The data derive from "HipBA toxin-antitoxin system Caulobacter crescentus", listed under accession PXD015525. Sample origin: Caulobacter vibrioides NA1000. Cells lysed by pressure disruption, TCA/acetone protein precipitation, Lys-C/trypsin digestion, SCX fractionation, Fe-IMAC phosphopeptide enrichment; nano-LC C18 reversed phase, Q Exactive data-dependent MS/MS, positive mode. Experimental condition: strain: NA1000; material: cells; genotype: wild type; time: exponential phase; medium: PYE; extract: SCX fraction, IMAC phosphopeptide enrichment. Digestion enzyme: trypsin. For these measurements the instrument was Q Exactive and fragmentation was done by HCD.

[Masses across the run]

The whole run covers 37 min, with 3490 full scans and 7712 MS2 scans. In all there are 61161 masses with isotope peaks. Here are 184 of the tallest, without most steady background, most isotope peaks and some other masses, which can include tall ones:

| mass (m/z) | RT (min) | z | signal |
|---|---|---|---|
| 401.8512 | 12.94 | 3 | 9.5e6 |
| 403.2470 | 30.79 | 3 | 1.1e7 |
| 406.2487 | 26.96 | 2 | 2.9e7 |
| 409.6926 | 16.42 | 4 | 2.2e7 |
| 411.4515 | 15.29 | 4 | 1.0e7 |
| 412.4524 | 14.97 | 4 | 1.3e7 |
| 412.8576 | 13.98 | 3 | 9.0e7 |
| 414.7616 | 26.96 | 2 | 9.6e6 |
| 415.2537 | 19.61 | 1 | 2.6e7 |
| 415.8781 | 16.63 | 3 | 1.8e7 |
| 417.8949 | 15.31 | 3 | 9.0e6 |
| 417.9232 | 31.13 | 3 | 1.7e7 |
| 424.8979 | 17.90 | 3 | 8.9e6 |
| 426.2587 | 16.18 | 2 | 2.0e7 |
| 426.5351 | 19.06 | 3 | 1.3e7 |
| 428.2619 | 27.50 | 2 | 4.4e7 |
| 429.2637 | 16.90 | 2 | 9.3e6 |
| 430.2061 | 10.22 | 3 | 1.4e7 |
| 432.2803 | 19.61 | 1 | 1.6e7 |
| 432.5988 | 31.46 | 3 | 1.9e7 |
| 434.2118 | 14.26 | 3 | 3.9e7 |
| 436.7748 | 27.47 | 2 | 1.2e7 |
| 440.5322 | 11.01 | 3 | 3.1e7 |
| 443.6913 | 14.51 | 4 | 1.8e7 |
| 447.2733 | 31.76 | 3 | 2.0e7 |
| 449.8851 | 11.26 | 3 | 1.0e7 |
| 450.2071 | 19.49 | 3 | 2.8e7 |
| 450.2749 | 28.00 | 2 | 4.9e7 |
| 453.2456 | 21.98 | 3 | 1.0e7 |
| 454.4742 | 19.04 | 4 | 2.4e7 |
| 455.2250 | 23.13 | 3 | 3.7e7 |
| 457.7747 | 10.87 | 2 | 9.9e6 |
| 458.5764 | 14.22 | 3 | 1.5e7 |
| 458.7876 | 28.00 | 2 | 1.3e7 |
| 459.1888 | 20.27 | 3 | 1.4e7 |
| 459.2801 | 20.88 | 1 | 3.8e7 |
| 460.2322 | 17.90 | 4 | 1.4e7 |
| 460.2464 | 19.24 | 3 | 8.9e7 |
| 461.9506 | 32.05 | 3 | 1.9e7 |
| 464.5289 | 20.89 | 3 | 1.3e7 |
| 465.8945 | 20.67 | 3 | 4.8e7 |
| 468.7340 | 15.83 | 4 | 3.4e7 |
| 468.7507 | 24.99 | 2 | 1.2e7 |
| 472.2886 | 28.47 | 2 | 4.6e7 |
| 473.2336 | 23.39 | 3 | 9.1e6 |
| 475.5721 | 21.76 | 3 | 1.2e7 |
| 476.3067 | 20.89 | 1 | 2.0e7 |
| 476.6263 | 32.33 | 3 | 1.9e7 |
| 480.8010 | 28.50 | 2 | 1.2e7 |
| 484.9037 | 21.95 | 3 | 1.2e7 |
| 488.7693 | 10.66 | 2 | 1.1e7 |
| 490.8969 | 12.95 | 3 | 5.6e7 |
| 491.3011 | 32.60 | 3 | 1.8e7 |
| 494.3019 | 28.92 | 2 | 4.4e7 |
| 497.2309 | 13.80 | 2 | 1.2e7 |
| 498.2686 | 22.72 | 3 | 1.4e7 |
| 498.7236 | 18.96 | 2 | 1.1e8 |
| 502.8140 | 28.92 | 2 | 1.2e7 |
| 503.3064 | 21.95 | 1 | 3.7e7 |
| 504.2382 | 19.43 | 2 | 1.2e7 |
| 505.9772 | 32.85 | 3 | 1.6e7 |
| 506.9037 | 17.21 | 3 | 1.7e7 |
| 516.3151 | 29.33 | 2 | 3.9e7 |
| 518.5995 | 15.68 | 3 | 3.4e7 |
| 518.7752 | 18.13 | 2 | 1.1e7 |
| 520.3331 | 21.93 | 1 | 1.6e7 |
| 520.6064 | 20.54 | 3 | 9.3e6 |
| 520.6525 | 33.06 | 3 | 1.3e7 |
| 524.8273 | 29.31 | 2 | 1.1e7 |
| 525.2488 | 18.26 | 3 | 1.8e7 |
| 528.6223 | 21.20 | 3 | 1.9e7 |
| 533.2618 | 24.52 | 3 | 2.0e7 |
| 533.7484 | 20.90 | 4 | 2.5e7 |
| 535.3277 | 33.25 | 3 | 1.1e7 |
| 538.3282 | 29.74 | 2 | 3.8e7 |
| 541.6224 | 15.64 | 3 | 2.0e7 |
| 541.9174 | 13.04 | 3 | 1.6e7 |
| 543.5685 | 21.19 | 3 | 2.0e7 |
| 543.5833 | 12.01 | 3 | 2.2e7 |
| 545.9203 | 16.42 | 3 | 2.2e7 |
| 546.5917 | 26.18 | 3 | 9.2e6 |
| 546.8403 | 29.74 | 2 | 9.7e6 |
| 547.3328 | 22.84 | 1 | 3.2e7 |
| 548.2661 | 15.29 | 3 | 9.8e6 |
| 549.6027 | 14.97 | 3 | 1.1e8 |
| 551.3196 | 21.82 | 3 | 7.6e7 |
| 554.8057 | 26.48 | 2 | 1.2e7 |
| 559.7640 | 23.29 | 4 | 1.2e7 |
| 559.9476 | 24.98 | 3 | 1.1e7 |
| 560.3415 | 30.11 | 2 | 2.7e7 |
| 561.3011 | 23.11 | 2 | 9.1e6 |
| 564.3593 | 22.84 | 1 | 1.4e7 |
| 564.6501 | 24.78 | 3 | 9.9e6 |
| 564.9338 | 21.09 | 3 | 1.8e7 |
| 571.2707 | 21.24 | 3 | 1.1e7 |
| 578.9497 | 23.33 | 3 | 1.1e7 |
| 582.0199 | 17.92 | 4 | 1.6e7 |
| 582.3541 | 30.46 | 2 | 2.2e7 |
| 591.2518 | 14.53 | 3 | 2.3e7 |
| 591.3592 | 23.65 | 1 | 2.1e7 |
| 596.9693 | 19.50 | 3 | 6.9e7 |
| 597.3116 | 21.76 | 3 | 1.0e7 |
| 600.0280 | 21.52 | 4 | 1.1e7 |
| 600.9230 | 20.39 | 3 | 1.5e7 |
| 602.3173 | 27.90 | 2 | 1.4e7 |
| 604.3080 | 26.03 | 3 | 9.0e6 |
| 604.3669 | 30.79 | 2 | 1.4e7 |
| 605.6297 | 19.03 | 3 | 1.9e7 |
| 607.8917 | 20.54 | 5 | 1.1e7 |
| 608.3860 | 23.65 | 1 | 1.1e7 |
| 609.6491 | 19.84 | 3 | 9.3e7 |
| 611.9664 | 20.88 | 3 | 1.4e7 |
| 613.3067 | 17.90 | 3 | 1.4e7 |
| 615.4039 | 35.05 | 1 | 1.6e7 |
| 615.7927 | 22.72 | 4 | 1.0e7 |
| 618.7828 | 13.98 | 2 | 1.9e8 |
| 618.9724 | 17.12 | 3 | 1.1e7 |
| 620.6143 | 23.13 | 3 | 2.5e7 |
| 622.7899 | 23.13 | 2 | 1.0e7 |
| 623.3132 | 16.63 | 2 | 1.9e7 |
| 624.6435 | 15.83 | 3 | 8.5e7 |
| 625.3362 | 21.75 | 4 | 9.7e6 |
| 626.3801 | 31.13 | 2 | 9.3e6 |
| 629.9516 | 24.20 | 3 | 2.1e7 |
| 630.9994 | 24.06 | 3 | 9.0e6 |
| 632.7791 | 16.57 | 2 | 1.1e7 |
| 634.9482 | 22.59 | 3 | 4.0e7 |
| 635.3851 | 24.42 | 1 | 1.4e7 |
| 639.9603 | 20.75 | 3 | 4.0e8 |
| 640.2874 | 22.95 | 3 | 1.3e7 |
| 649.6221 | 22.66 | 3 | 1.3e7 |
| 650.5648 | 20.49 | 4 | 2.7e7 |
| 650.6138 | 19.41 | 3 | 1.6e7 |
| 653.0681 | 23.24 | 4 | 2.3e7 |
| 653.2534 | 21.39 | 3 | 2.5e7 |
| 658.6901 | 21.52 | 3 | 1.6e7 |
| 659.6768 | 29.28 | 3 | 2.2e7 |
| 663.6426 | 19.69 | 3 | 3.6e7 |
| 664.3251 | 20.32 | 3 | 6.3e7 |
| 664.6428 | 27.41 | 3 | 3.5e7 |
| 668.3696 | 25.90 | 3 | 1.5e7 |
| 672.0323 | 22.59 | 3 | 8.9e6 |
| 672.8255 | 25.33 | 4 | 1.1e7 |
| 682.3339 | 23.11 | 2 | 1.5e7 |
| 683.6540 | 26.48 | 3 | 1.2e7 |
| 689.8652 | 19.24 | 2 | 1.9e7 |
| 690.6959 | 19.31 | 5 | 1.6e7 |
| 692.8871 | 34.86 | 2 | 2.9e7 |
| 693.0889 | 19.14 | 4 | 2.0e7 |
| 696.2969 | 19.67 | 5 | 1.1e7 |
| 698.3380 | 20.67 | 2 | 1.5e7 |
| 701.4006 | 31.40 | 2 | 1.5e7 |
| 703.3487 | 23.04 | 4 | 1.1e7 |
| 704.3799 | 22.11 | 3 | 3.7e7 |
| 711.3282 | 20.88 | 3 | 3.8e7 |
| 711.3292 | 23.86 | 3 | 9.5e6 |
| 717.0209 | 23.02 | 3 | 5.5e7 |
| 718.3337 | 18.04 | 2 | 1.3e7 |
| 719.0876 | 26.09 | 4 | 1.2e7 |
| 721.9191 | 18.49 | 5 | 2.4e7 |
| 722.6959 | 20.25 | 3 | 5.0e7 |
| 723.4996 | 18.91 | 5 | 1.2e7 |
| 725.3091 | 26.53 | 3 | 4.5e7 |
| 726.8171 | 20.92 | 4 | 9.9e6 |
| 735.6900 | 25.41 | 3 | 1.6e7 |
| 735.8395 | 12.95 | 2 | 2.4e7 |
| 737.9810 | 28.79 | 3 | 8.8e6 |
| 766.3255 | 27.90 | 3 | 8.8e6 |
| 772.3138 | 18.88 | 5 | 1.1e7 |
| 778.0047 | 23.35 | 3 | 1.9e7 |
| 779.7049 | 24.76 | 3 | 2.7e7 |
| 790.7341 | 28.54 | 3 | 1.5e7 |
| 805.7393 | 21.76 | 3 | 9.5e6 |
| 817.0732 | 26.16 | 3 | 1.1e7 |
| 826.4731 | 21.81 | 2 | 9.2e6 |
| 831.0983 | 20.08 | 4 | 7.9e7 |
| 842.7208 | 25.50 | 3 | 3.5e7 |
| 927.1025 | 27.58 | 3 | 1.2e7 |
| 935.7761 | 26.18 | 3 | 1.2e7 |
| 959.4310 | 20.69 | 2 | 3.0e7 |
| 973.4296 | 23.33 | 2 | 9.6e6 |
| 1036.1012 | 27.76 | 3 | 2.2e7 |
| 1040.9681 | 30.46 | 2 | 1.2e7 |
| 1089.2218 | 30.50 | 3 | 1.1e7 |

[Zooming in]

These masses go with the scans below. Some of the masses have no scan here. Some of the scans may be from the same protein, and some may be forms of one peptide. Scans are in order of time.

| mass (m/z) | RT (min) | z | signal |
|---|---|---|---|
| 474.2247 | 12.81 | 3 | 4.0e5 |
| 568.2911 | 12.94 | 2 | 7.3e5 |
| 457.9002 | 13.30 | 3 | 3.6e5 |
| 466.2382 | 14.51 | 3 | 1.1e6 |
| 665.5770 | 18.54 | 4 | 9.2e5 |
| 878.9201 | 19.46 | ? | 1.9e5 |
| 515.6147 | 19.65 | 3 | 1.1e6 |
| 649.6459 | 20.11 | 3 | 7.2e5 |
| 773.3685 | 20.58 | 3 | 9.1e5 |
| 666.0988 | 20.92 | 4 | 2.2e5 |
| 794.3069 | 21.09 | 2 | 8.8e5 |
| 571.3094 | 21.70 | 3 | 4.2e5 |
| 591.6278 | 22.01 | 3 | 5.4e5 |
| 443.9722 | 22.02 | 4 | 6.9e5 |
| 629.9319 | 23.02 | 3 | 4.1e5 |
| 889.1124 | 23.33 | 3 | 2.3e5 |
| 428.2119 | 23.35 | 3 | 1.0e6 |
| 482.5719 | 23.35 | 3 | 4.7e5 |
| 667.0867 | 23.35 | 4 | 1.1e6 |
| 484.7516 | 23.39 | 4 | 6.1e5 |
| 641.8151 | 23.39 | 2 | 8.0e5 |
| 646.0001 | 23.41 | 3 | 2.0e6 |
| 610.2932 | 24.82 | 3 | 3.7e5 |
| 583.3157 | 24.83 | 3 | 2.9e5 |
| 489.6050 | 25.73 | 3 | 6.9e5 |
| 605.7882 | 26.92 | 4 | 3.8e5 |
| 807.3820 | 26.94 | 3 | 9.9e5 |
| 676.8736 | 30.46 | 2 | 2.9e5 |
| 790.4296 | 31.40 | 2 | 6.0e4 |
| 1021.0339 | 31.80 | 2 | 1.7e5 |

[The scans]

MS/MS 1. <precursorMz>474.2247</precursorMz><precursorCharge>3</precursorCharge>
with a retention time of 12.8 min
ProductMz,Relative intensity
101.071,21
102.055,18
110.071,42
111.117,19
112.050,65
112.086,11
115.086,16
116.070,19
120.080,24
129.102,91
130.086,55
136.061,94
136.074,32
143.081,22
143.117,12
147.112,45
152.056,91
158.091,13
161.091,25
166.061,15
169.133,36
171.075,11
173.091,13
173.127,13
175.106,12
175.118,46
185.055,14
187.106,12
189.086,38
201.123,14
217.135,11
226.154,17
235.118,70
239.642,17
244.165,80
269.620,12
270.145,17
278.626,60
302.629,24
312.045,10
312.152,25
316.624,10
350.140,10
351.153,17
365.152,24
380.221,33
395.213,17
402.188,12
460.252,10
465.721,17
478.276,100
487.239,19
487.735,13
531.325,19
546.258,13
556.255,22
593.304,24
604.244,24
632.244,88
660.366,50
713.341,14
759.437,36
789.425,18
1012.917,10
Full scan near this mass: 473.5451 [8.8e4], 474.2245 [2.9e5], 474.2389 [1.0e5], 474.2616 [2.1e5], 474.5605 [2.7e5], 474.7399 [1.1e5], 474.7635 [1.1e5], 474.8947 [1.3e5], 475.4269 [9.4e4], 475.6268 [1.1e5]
Possible peptides:
- DDGRGMPVDPHPK	99%
Marked peaks:
y1 147.112
y2 244.165
y4 478.276
y4^2+ 239.642
y5 593.304
y7 789.425
y7^2+ 395.213
b6 632.244
b6^2+ 316.624
b7^2+ 365.152
y1-18 129.102
y1-17 130.086
y2-18 226.154
internal PVD 312.152
internal GRGM 402.188
imm(H) 110.071
imm(R-17) 112.086

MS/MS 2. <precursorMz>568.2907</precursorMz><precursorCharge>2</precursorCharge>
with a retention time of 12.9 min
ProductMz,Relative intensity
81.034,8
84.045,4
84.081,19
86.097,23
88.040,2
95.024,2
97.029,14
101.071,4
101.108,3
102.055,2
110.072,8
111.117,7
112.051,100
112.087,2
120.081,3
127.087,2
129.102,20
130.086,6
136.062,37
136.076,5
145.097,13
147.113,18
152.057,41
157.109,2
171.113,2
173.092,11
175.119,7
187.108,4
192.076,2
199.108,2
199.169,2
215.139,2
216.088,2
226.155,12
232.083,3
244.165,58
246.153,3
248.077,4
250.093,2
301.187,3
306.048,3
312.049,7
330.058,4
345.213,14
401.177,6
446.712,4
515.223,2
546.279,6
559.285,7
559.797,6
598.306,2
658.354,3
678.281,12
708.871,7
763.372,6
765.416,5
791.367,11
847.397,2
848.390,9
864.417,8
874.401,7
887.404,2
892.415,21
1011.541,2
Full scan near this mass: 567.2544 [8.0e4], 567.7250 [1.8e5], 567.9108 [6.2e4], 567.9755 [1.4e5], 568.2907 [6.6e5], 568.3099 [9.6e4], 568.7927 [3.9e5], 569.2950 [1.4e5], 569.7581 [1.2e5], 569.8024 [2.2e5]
Possible peptides:
- REDGGYITPK	99%
Marked peaks:
y1 147.113
y2 244.165
y3 345.213
b3 401.177
b5 515.223
b6 678.281
b7 791.367
b8 892.415
b8^2+ 446.712
y1-18 129.102
y1-17 130.086
y2-18 226.155
b8-18 874.401
a7 763.372
a8 864.417
prec-18^2+ 559.285
imm(E-18) 84.045
imm(K-17) 84.081
imm(L/I) 86.097
imm(D) 88.040
imm(K) 101.108
imm(E) 102.055
imm(R-17) 112.087
imm(Y) 136.076

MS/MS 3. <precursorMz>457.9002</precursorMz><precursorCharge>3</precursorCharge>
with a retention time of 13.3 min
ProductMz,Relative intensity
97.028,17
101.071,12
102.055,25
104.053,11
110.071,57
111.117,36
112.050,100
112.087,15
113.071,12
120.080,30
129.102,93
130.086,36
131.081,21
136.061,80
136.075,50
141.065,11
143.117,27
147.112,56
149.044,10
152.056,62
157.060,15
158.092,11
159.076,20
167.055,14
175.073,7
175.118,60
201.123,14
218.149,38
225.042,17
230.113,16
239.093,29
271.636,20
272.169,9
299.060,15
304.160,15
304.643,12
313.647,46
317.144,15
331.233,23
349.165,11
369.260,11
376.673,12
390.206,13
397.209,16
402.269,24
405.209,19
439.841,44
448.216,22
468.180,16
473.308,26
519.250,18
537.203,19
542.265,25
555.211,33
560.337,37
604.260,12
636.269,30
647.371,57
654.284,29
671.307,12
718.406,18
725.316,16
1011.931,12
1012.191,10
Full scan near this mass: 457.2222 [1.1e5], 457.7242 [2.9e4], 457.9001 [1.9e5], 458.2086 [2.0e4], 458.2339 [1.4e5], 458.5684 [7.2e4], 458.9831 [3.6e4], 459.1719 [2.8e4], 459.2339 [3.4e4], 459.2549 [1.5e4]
Possible peptides:
- SDGHASVASSAALAK	99%
Marked peaks:
y1 147.112
y2 218.149
y3 331.233
y4 402.269
y5 473.308
y6 560.337
y7 647.371
y8 718.406
b5 468.180
b6 555.211
b7 654.284
b8 725.316
y1-18 129.102
y1-17 130.086
y2-17 201.123
b6-18 537.203
b7-18 636.269
a2 175.073
internal SAA 230.113
internal ASSA 317.144
imm(H) 110.071

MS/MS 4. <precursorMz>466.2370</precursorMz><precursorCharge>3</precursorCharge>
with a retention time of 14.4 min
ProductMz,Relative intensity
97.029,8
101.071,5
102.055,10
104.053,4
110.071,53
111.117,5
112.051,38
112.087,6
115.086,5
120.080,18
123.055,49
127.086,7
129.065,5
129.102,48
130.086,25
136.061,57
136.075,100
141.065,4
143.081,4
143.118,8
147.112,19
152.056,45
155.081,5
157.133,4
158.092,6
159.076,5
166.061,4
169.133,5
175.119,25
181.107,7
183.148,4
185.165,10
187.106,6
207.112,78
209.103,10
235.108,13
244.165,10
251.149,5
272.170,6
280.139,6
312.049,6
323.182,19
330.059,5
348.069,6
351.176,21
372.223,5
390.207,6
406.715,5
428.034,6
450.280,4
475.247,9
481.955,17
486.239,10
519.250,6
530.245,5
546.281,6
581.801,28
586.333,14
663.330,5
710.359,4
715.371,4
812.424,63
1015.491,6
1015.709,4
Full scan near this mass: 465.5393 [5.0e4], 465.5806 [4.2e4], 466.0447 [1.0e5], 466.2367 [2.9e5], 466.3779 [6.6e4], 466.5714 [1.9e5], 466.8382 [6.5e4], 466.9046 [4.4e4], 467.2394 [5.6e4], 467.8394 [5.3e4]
Possible peptides:
- AYAAAHPEGPISGR	99%
Marked peaks:
y1 175.119
y6 586.333
y7 715.371
y8 812.424
y8^2+ 406.715
y9^2+ 475.247
y11^2+ 546.281
y12^2+ 581.801
y13^2+ 663.330
b2 235.108
y1-17 158.092
a2 207.112
internal AA-28 115.086
internal GP-28 127.086
internal AA 143.081
internal GP 155.081
internal AH-28 181.107
internal AH 209.103
internal AAH 280.139
internal AAAH 351.176
imm(E) 102.055
imm(H) 110.071
imm(R-17) 112.087
imm(Y) 136.075

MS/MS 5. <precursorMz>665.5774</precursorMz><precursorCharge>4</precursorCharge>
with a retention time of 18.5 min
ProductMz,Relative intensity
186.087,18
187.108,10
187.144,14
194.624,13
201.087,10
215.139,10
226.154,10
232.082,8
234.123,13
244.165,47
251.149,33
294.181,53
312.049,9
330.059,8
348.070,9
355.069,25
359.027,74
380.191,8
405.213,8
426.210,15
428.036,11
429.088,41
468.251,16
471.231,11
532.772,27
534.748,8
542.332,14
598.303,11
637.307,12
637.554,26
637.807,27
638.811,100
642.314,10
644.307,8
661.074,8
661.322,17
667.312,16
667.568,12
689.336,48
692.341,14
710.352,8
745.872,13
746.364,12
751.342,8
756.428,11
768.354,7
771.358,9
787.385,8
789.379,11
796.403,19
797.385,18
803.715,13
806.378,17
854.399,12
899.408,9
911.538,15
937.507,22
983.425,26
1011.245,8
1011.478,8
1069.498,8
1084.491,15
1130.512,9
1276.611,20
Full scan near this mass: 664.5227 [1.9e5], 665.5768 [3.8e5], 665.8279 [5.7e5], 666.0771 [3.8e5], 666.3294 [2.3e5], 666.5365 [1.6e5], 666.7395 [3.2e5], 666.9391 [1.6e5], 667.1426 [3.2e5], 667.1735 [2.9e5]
Possible peptides: no confident match

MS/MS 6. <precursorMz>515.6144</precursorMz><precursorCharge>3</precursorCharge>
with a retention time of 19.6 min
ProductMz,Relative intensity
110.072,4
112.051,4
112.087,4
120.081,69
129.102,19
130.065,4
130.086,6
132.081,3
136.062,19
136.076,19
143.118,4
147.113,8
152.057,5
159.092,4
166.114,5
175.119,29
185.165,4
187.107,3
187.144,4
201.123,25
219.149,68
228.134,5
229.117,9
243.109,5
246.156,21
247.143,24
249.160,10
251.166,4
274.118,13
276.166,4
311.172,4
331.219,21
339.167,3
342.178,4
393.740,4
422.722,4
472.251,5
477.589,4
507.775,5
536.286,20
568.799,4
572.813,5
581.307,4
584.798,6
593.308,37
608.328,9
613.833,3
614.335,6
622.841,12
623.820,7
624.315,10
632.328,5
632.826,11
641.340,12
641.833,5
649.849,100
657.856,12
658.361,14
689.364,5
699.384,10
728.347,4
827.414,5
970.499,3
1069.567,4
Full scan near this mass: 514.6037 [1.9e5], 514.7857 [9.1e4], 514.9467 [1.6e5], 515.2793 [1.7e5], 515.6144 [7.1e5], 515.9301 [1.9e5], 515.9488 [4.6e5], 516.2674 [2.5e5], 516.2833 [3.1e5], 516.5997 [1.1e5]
Possible peptides:
- FVLNGAVVQNGDRR	99%
Marked peaks:
y1 175.119
y2 331.219
y2^2+ 166.114
y7^2+ 422.722
y8^2+ 472.251
y9^2+ 507.775
y10^2+ 536.286
y11^2+ 593.308
y12^2+ 649.849
y13^2+ 699.384
b2 247.143
y6-17 728.347
y7-17 827.414
y11-17^2+ 584.798
y12-17^2+ 641.340
a2 219.149
internal LN 228.134
internal QN 243.109
internal VQN 342.178
imm(R-17) 112.087
imm(F) 120.081

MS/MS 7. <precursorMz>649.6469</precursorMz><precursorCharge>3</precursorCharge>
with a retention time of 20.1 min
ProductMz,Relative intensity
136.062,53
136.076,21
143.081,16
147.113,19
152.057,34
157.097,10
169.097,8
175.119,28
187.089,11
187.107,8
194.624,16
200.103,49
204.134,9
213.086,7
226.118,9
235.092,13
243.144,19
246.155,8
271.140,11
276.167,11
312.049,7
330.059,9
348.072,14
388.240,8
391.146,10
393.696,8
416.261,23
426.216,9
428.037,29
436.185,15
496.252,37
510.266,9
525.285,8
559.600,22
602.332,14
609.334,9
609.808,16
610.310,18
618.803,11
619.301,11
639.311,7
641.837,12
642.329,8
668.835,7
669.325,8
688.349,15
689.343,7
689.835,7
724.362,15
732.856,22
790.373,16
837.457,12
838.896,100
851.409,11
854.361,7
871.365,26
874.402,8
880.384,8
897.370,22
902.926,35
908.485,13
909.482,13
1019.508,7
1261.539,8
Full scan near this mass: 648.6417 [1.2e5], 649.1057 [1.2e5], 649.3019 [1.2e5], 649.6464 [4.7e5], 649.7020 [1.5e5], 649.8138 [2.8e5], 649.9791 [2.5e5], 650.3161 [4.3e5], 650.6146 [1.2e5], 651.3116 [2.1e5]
Possible peptides:
- AAGAPDEVGEERYADALGR	99%
Marked peaks:
y1 175.119
y4 416.261
y11^2+ 618.803
y13^2+ 732.856
y14^2+ 790.373
y15^2+ 838.896
y17^2+ 902.926
b2 143.081
b3 200.103
b4 271.140
a4 243.144
internal GAP 226.118
imm(Y) 136.076
y11^2+ isotope 619.301

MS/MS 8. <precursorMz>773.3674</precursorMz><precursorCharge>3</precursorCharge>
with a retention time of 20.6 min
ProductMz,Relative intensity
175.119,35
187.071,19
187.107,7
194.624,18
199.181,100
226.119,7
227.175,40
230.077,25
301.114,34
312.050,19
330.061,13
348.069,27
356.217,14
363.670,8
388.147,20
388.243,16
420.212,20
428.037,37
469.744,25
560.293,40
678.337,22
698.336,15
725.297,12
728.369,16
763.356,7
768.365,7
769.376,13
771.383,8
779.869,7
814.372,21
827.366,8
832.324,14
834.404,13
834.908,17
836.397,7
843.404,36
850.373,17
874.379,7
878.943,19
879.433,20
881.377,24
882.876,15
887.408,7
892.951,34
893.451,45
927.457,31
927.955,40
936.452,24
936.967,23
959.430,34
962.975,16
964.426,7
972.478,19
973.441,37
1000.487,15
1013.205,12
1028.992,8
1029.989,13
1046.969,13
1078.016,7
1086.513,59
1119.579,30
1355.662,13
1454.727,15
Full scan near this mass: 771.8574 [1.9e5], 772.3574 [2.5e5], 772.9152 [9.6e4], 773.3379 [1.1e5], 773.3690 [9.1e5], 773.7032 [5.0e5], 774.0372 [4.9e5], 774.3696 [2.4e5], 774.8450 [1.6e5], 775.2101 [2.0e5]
Possible peptides:
- LIEYEDERLGHVSSGVSAGGDAG	99%
Marked peaks:
b2 227.175
b3 356.217
b6 763.356
b11 1355.662
b11^2+ 678.337
b12 1454.727
b13^2+ 771.383
b15^2+ 843.404
b16^2+ 892.951
b17^2+ 936.452
b19^2+ 1000.487
b20^2+ 1028.992
b21^2+ 1086.513
y4-18 301.114
y17-18^2+ 769.376
y18-17^2+ 827.366
y20-17^2+ 973.441
b7-18 874.379
b15-18^2+ 834.404
b15-17^2+ 834.908
b17-18^2+ 927.457
b17-17^2+ 927.955
b18-18^2+ 962.975
b21-17^2+ 1078.016
a2 199.181
internal DA 187.071
internal VS 187.107
internal GGD 230.077
b16^2+ isotope 893.451

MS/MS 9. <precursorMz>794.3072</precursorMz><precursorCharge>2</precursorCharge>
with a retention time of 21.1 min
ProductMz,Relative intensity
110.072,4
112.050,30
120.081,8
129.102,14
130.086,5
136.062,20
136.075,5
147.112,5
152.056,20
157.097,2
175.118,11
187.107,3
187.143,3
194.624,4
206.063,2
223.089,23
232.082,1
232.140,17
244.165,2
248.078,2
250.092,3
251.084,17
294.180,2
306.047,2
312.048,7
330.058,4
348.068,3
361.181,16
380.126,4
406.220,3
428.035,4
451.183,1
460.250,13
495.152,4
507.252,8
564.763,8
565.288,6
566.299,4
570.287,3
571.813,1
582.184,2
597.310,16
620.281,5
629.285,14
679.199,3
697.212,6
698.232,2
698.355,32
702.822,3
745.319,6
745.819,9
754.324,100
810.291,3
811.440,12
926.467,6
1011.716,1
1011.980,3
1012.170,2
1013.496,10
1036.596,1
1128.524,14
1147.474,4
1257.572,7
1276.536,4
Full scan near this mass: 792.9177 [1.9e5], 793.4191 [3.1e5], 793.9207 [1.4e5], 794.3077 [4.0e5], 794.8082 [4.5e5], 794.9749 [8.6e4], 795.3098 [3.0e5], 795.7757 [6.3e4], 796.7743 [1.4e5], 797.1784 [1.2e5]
Possible peptides:
- CFEDS[+79.9663]DITHVEGR	90%
Marked peaks:
y1 175.118
y2 232.140
y3 361.181
y4 460.250
y5 597.310
y6 698.355
y7 811.440
y7^2+ 406.220
y8 926.467
b2 251.084
b3 380.126
b4 495.152
y11-98^2+ 620.281
b6-98 679.199
a2 223.089
prec-98^2+ 745.319
imm(H) 110.072
imm(F) 120.081
prec-98^2+ isotope 745.819

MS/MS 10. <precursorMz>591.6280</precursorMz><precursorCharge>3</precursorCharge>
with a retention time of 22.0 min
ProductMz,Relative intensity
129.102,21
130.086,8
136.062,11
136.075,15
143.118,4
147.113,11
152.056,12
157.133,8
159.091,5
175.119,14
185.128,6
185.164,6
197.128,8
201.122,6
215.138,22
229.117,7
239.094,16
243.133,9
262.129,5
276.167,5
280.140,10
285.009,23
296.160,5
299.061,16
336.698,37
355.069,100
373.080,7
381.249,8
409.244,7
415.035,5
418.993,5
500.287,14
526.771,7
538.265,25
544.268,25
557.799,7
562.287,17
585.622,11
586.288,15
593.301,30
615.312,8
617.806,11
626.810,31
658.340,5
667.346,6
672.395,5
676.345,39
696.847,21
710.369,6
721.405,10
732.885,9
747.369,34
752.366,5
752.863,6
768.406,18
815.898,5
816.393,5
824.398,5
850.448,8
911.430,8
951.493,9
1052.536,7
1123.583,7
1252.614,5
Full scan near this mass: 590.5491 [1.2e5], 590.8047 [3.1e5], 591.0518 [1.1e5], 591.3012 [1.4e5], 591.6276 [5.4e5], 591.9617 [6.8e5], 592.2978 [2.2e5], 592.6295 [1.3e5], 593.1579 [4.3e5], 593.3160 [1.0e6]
Possible peptides:
- AAHTYDDVLDGLRNGR	99%
Marked peaks:
y1 175.119
y6 672.395
y6^2+ 336.698
y9^2+ 500.287
y10^2+ 557.799
y11^2+ 615.312
y12^2+ 696.847
y13^2+ 747.369
y14^2+ 815.898
y14^3+ 544.268
b3 280.140
y4-17^2+ 243.133
b3-18 262.129
prec-18^3+ 585.622
imm(Y) 136.075
y14^2+ isotope 816.393

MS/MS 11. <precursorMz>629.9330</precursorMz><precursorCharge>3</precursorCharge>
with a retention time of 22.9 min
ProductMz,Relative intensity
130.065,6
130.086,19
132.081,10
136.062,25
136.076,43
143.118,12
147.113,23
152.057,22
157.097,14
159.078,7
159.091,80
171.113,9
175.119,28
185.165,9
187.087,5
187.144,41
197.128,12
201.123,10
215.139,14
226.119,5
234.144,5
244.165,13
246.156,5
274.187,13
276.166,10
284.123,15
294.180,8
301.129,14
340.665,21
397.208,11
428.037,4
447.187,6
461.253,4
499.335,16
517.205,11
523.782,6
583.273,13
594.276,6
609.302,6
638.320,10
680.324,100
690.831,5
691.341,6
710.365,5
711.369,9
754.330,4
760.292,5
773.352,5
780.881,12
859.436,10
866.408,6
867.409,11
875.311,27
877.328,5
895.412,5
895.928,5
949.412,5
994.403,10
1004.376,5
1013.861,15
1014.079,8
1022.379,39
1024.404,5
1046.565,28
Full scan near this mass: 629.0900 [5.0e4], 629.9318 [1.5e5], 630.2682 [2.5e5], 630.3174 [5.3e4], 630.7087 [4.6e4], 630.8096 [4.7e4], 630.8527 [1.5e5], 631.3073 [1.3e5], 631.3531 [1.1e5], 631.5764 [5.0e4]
Possible peptides:
- HYTDGGEDFWPGEYSK	99%
Marked peaks:
y1 147.113
y2 234.144
y3 397.208
y5 583.273
y6 680.324
y6^2+ 340.665
y7 866.408
b2 301.129
b4 517.205
b7 760.292
b8 875.311
b9 1022.379
y1-17 130.086
b9-18 1004.376
internal PGE 284.123
internal PGEY 447.187
imm(Y) 136.076
imm(W) 159.091

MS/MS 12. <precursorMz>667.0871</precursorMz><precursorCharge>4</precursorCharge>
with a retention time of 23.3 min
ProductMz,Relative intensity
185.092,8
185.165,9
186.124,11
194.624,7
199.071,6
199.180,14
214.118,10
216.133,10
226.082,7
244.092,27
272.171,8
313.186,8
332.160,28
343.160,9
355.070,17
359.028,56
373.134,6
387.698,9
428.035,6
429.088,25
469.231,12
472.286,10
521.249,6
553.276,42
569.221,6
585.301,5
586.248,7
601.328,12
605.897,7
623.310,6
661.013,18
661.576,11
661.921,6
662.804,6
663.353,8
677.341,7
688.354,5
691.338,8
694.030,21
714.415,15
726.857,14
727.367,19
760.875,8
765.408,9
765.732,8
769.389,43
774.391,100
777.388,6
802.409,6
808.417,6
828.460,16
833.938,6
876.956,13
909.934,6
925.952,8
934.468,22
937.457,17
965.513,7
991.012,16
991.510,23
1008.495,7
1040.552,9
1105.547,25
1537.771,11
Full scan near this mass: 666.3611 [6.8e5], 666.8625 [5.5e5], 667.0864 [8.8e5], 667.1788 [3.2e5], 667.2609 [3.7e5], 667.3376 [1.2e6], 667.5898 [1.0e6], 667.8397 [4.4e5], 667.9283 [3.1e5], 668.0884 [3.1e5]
Possible peptides:
- DGAENVVIDSKPDVFNHNLETVPR	99%
Marked peaks:
y2 272.171
y3^2+ 186.124
y4 472.286
y5 601.328
y6 714.415
y7 828.460
y8 965.513
y11^2+ 663.353
y13 1537.771
y13^2+ 769.389
y15^2+ 876.956
y16^2+ 934.468
y16^3+ 623.310
y17^2+ 991.012
y17^3+ 661.013
y18^2+ 1040.552
y18^3+ 694.030
b3 244.092
b4 373.134
b6 586.248
y13-17^2+ 760.875
y16-17^2+ 925.952
b3-18 226.082
b6-17 569.221
internal NVV 313.186
internal ENV 343.160
y17^2+ isotope 991.510

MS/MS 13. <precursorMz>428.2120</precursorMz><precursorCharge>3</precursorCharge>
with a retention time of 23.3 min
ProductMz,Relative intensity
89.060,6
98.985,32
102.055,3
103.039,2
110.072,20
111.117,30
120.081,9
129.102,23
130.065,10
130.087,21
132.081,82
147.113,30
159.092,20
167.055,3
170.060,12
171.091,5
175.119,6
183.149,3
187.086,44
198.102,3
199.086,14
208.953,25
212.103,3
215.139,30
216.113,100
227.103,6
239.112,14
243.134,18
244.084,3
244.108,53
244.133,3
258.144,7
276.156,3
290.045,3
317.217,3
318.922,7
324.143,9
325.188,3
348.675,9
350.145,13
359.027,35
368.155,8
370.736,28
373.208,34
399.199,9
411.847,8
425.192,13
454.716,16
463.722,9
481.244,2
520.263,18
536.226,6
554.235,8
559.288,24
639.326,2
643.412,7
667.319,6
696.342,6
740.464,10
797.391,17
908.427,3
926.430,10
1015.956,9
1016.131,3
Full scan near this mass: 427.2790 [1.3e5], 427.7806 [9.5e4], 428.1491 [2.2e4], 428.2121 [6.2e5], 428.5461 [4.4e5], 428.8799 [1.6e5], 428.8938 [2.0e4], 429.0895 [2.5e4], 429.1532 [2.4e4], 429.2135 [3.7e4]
Possible peptides:
- GWIETHWPEK	99%
Marked peaks:
y1 147.113
y2 276.156
y3 373.208
y4 559.288
y5 696.342
y5^2+ 348.675
y6 797.391
y6^2+ 399.199
y7 926.430
y7^2+ 463.722
y8^2+ 520.263
b2 244.108
y1-18 129.102
y1-17 130.087
y2-18 258.144
y7-18 908.427
y7-18^2+ 454.716
a2 216.113
internal IE-28 215.139
internal PE 227.103
internal TH 239.112
internal IE 243.134
internal HW 324.143
internal ETH-18 350.145
internal ETH 368.155
internal THW 425.192
internal ETHW 554.235
imm(E) 102.055
imm(H) 110.072
imm(W) 159.092

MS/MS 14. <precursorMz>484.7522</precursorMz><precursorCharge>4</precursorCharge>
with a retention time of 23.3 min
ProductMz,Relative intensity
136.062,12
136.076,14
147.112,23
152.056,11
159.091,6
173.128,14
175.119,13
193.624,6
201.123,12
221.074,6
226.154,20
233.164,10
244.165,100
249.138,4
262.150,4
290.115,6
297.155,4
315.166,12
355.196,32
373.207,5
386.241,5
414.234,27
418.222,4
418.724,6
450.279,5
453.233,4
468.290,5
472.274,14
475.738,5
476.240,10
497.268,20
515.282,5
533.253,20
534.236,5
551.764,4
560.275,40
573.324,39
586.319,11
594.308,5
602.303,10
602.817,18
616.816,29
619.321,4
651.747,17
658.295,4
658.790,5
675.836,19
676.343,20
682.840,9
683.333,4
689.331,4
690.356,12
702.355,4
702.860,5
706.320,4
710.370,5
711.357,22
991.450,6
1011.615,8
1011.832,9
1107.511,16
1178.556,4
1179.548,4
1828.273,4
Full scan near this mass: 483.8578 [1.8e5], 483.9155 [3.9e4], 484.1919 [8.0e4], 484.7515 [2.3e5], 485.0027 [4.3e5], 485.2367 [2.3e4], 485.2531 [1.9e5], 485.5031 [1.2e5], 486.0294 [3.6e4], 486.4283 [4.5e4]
Possible peptides:
- KADVTAFDRDLMTVEPK	99%
Marked peaks:
y1 147.112
y2 244.165
y3 373.207
y4 472.274
y5 573.324
y10^2+ 602.303
y11^2+ 675.836
y12^2+ 711.357
b3 315.166
b4 414.234
b5 515.282
b6 586.319
b10^2+ 560.275
b11^2+ 616.816
y2-18 226.154
y3-18 355.196
y12-18^2+ 702.355
b3-18 297.155
b5-18 497.268
b5-18^2+ 249.138
b10-17^2+ 551.764
a4 386.241
internal VT-28 173.128
internal VT 201.123
y11^2+ isotope 676.343
y12-18^2+ isotope 702.860

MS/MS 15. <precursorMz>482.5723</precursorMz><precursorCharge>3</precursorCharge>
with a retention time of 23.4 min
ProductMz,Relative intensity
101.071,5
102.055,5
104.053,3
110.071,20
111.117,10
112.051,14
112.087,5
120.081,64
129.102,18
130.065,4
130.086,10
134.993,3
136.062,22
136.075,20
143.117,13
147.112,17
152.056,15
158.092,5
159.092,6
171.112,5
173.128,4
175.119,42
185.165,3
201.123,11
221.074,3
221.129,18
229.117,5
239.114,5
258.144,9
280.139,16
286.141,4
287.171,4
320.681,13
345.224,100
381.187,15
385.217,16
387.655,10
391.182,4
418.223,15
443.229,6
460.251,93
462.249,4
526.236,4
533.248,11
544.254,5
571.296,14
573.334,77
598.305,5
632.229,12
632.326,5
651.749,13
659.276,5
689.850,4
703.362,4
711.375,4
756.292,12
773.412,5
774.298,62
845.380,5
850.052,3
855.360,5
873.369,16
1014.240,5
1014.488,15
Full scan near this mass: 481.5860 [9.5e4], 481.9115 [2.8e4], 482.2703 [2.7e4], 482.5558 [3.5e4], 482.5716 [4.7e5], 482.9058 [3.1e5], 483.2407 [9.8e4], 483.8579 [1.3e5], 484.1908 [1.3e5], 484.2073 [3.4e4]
Relative to scan 10, the neutral mass is about 327.17 Da lighter. Shared peaks include that scan's b3 and y1. Shifted by that mass: that scan's y6 to 345.224 (y3 here).
Possible peptides:
- AAHTYDDVLDGLR	99%
Marked peaks:
y1 175.119
y3 345.224
y4 460.251
y5 573.334
y5^2+ 287.171
b3 280.139
b4 381.187
b5 544.254
b6 659.276
b7 774.298
b7^2+ 387.655
b8 873.369
y1-17 158.092
y7-18^2+ 385.217
b5-18 526.236
b7-18 756.292
b8-18 855.360
a8 845.380
internal GL-28 143.117
internal GL 171.112
internal LD-28 201.123
internal LD 229.117
internal HT 239.114
internal LDG 286.141
imm(H) 110.071
imm(R-17) 112.087
imm(Y) 136.075

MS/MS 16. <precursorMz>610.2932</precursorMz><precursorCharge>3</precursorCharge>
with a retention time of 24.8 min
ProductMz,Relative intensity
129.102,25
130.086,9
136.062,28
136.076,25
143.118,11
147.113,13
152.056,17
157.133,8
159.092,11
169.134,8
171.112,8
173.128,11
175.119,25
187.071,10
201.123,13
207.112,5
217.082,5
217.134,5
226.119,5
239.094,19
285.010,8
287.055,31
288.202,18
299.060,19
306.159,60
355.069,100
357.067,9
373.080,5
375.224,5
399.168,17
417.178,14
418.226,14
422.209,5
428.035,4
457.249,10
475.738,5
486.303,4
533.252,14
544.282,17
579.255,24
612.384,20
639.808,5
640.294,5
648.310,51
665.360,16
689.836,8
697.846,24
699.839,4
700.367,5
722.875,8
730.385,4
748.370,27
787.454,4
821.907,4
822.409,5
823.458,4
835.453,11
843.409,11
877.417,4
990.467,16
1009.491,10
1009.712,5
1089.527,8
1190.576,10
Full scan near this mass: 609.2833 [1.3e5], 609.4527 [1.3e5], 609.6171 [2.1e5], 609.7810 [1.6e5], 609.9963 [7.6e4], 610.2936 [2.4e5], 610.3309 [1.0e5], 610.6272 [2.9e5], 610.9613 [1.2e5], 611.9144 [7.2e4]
Possible peptides:
- EGFTVFRDQGLSADMR	99%
Marked peaks:
y1 175.119
y2 306.159
y5 579.255
y8 877.417
y11^2+ 648.310
y12^2+ 697.846
y13^2+ 748.370
y14^2+ 821.907
b2 187.071
b4-18 417.178
y14^2+ isotope 822.409

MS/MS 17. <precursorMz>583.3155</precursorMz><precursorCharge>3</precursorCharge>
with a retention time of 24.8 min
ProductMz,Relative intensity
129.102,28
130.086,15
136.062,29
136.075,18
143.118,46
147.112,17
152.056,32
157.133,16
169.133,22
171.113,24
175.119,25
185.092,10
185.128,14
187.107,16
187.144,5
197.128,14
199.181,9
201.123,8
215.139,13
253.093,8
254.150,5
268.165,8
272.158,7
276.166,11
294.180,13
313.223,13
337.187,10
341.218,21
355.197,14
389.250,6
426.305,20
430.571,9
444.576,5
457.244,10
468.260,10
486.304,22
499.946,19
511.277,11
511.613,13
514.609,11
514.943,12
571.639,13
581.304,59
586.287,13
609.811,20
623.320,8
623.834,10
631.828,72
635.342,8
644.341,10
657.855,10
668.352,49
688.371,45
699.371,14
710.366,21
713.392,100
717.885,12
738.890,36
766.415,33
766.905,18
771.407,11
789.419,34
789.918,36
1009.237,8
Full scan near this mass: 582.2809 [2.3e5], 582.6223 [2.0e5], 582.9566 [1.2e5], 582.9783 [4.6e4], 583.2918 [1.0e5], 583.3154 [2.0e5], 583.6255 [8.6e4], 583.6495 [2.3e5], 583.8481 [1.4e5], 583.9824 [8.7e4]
Possible peptides:
- GLTTITPESFAGRIER	90%
Marked peaks:
y1 175.119
y8^2+ 468.260
y10^2+ 581.304
y11^2+ 631.828
y12^2+ 688.371
y13^2+ 738.890
y14^2+ 789.419
b2 171.113
b3 272.158
y11-17^2+ 623.320
b3-18 254.150
b4-18 355.197
a2 143.118
y14^2+ isotope 789.918

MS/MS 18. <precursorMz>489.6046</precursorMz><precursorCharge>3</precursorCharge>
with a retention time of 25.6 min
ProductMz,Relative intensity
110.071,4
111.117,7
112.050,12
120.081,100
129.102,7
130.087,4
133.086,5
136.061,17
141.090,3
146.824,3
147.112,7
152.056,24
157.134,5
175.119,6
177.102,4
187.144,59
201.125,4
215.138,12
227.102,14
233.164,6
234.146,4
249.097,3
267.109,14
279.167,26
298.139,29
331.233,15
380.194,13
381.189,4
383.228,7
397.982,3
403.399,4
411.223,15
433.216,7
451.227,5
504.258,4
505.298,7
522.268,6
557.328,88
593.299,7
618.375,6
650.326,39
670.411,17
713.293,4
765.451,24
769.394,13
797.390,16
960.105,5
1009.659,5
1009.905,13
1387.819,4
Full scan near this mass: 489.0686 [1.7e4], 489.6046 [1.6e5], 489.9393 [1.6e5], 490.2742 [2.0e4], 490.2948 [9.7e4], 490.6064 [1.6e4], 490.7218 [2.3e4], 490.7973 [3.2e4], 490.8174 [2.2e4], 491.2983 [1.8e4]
Possible peptides:
- EHLAAAGFLPEALK	99%
Marked peaks:
y1 147.112
y3 331.233
y5 557.328
y5^2+ 279.167
y6 670.411
b2 267.109
b3 380.194
b4 451.227
b5 522.268
b6 593.299
b7 650.326
b8 797.390
y1-18 129.102
y1-17 130.087
b2-18 249.097
b4-18 433.216
b5-18 504.258
a8 769.394
internal PE 227.102
internal PEA 298.139
internal LPEA 411.223
imm(H) 110.071
imm(F) 120.081

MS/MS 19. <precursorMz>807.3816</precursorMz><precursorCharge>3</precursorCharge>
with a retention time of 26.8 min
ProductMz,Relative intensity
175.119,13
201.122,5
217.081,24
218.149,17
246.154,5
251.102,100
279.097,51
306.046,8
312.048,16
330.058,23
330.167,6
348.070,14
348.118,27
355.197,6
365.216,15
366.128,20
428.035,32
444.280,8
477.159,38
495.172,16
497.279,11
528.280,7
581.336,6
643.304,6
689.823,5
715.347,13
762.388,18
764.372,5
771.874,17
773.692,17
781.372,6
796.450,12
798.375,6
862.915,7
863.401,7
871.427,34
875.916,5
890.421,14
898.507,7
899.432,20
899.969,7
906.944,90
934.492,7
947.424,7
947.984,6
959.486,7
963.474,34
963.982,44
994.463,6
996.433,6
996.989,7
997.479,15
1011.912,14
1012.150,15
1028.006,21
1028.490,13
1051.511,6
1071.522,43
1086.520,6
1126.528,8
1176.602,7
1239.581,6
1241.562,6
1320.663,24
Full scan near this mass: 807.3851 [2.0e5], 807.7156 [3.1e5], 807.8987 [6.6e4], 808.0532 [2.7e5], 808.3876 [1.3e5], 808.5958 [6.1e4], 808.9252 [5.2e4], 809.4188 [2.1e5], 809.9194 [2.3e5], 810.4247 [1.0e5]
Possible peptides:
- DYSEIAQAFRPGHADYAYFAK	99%
Marked peaks:
y2 218.149
y3 365.216
y4 528.280
y6 762.388
y11 1239.581
y13^2+ 771.874
y15^2+ 871.427
y16^2+ 906.944
y17^2+ 963.474
y18^2+ 1028.006
y19^2+ 1071.522
b2 279.097
b3 366.128
b4 495.172
y2-17 201.122
y12-17^2+ 689.823
y15-17^2+ 862.915
b3-18 348.118
b4-18 477.159
a2 251.102
internal SE 217.081
internal SEI 330.167
y17^2+ isotope 963.982

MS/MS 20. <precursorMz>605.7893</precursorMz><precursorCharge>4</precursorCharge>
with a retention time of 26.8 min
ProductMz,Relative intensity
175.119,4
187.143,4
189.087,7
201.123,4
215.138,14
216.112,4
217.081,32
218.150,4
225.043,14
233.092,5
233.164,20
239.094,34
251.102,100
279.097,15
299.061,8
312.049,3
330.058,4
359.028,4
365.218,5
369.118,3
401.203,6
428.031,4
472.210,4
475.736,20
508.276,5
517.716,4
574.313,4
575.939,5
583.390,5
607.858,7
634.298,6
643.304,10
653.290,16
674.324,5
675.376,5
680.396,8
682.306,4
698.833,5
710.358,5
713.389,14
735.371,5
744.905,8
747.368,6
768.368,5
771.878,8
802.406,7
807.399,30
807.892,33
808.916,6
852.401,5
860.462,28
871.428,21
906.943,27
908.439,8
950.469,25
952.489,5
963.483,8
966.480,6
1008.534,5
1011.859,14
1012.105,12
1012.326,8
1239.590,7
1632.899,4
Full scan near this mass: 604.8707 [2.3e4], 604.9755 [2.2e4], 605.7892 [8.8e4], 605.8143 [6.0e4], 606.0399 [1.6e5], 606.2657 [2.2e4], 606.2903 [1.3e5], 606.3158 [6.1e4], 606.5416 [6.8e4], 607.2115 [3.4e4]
Same neutral mass as scan 19, at another charge and at about the same time. Shared peaks include that scan's b2, y2, y3, y11, y13^2+, y15^2+, y16^2+ and y17^2+.
Possible peptides:
- DYSEIAQAFRPGHADYAYFAK	90%
Marked peaks:
y2 218.150
y3 365.218
y11 1239.590
y13^2+ 771.878
y14^2+ 807.399
y15^2+ 871.428
y16^2+ 906.943
y17^2+ 963.483
b2 279.097
y2-17 201.123
a2 251.102
internal SEIA 401.203

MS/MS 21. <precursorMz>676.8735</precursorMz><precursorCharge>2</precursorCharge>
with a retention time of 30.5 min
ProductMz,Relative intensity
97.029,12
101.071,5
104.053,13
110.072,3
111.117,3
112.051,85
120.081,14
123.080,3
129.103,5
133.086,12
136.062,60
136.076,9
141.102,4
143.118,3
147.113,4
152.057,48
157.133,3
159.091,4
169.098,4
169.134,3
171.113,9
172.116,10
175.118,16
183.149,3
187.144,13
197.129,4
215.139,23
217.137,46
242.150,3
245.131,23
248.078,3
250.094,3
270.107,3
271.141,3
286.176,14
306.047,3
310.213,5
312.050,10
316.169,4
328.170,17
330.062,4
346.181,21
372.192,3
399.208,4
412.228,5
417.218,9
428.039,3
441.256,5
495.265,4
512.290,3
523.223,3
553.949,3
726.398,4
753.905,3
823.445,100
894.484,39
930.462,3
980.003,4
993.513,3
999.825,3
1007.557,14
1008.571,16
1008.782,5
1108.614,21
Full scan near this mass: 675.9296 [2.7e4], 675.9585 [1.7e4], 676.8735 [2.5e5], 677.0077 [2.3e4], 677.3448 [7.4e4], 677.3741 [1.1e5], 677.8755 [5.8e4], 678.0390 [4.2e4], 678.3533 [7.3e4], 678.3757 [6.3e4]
Possible peptides:
- MLTLAPAYAVFR	99%
Marked peaks:
y1 175.118
y6 726.398
y7 823.445
y7^2+ 412.228
y8 894.484
y9 1007.557
y10 1108.614
b2 245.131
b3 346.181
b3-18 328.170
b4-18 441.256
b5-18 512.290
a2 217.137
internal AP-28 141.102
internal AV-28 143.118
internal AP 169.098
internal AV 171.113
internal LT-28 187.144
internal LT-18 197.129
internal LT 215.139
internal TLA 286.176
imm(M) 104.053
imm(F) 120.081
imm(Y) 136.076

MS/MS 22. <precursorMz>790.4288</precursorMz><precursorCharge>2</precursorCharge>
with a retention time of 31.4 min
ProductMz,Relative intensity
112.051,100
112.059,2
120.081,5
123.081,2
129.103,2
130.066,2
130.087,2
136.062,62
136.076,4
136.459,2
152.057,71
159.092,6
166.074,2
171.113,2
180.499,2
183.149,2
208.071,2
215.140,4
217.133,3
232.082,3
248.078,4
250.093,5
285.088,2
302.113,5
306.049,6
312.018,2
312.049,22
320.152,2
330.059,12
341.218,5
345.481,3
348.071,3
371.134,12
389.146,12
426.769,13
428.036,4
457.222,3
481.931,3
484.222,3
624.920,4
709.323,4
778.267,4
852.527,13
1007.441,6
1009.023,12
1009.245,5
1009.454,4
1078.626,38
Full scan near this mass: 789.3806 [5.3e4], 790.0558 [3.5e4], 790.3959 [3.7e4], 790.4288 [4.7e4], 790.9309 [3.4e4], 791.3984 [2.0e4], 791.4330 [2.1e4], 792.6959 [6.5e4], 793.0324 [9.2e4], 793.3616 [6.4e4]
Possible peptides:
- WDSIPEPPVLSALR	90%
Marked peaks:
y8 852.527
y8^2+ 426.769
y10 1078.626
b2 302.113
b3 389.146
b3-18 371.134
b4-18 484.222
imm(W) 159.092

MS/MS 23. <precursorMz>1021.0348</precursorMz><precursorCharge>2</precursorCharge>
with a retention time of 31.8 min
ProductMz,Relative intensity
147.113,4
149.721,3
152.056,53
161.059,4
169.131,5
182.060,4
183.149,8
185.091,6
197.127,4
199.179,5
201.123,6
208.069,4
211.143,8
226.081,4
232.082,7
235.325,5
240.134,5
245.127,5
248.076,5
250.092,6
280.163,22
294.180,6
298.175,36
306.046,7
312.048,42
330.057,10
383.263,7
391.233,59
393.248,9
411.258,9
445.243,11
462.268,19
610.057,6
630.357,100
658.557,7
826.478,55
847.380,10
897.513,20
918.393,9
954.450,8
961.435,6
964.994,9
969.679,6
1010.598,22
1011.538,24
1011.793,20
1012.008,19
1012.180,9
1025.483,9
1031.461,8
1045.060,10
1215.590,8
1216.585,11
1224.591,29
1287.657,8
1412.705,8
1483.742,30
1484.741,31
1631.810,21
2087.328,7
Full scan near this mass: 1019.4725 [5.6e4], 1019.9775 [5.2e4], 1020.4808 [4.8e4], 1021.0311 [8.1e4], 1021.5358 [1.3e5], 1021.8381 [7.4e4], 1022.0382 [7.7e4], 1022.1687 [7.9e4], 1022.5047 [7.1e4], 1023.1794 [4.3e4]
Possible peptides:
- IPSLFGDDDALAPVPAAPFK	99%
Marked peaks:
y1 147.113
y2 294.180
y3 391.233
y4 462.268
y6 630.357
y8 826.478
y9 897.513
y10 1010.598
y15 1483.742
b2 211.143
b3 298.175
b4 411.258
b10 1031.461
b12 1215.590
y4-17 445.243
b3-18 280.163
b4-18 393.248
a2 183.149
a4 383.263
internal PV-28 169.131
internal PS 185.091
internal PV 197.127
internal SL 201.123
internal PAA 240.134
internal PF 245.127
b12 isotope 1216.585
y15 isotope 1484.741

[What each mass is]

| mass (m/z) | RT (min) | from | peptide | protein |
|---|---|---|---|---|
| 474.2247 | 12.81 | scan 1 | DDGRGMPVDPHPK | parE |
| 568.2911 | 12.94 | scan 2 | REDGGYITPK | asd |
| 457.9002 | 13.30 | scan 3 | SDGHASVASSAALAK | Metal-dependent hydrolase (A0A0H3C7L1) |
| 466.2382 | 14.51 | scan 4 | AYAAAHPEGPISGR | Metal-dependent hydrolase (A0A0H3C7L1) |
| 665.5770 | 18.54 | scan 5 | no label | - |
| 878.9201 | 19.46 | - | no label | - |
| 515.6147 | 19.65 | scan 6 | FVLNGAVVQNGDRR | flbT |
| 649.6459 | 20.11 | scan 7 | AAGAPDEVGEERYADALGR | pepN |
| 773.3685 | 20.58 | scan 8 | LIEYEDERLGHVSSGVSAGGDAG | flbT |
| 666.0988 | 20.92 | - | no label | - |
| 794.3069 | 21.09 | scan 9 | CFEDS[+79.9663]DITHVEGR | ychF |
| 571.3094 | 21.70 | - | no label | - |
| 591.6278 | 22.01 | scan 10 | AAHTYDDVLDGLRNGR | Phosphoesterase (A0A0H3C7I9) |
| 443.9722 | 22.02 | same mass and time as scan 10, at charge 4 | AAHTYDDVLDGLRNGR | Phosphoesterase (A0A0H3C7I9) |
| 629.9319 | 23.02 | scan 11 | HYTDGGEDFWPGEYSK | Phosphoesterase (A0A0H3C7I9) |
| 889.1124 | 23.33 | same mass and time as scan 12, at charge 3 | DGAENVVIDSKPDVFNHNLETVPR | lipA |
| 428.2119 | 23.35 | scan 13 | GWIETHWPEK | Metal-dependent hydrolase (A0A0H3C7L1) |
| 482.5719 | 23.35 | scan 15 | AAHTYDDVLDGLR | Phosphoesterase (A0A0H3C7I9) |
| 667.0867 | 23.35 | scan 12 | DGAENVVIDSKPDVFNHNLETVPR | lipA |
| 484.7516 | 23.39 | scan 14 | KADVTAFDRDLMTVEPK | Metal-dependent hydrolase (A0A0H3C7L1) |
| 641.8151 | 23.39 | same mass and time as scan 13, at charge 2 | GWIETHWPEK | Metal-dependent hydrolase (A0A0H3C7L1) |
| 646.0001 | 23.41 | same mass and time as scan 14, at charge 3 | KADVTAFDRDLMTVEPK | Metal-dependent hydrolase (A0A0H3C7L1) |
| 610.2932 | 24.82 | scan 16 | EGFTVFRDQGLSADMR | pepN |
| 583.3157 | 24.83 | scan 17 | GLTTITPESFAGRIER | parE |
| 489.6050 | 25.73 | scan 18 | EHLAAAGFLPEALK | glyS |
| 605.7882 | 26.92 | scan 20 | DYSEIAQAFRPGHADYAYFAK | aroC |
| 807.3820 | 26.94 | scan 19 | DYSEIAQAFRPGHADYAYFAK | aroC |
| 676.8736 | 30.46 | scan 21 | MLTLAPAYAVFR | Metal-dependent hydrolase (A0A0H3C7L1) |
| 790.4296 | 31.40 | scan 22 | WDSIPEPPVLSALR | pepN |
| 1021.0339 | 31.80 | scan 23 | IPSLFGDDDALAPVPAAPFK | parE |

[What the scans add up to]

- Scans 1, 17 and 23: 3 peptides of DNA topoisomerase 4 subunit B (parE, O54479). These scans cover residues 7-26, 122-134 and 288-303 of its 695 residues.
- Scans 3, 4, 13, 14 and 21: 5 peptides of Metal-dependent hydrolase (CCNA_00695, A0A0H3C7L1). These scans cover residues 115-138, 160-174, 485-496 and 508-524 of its 544 residues.
- Scans 6 and 8: 2 peptides of Probable flagellum biosynthesis repressor protein FlbT (flbT, B8H5S2). These scans cover residues 13-26 and 119-141 of its 141 residues.
- Scans 7, 16 and 22: 3 peptides of Aminopeptidase N (pepN, P37893). These scans cover residues 322-337, 516-529 and 575-593 of its 863 residues.
- Scans 10, 11 and 15: 3 peptides of Phosphoesterase (CCNA_01190, A0A0H3C7I9). These scans cover residues 318-333 and 338-353 of its 509 residues.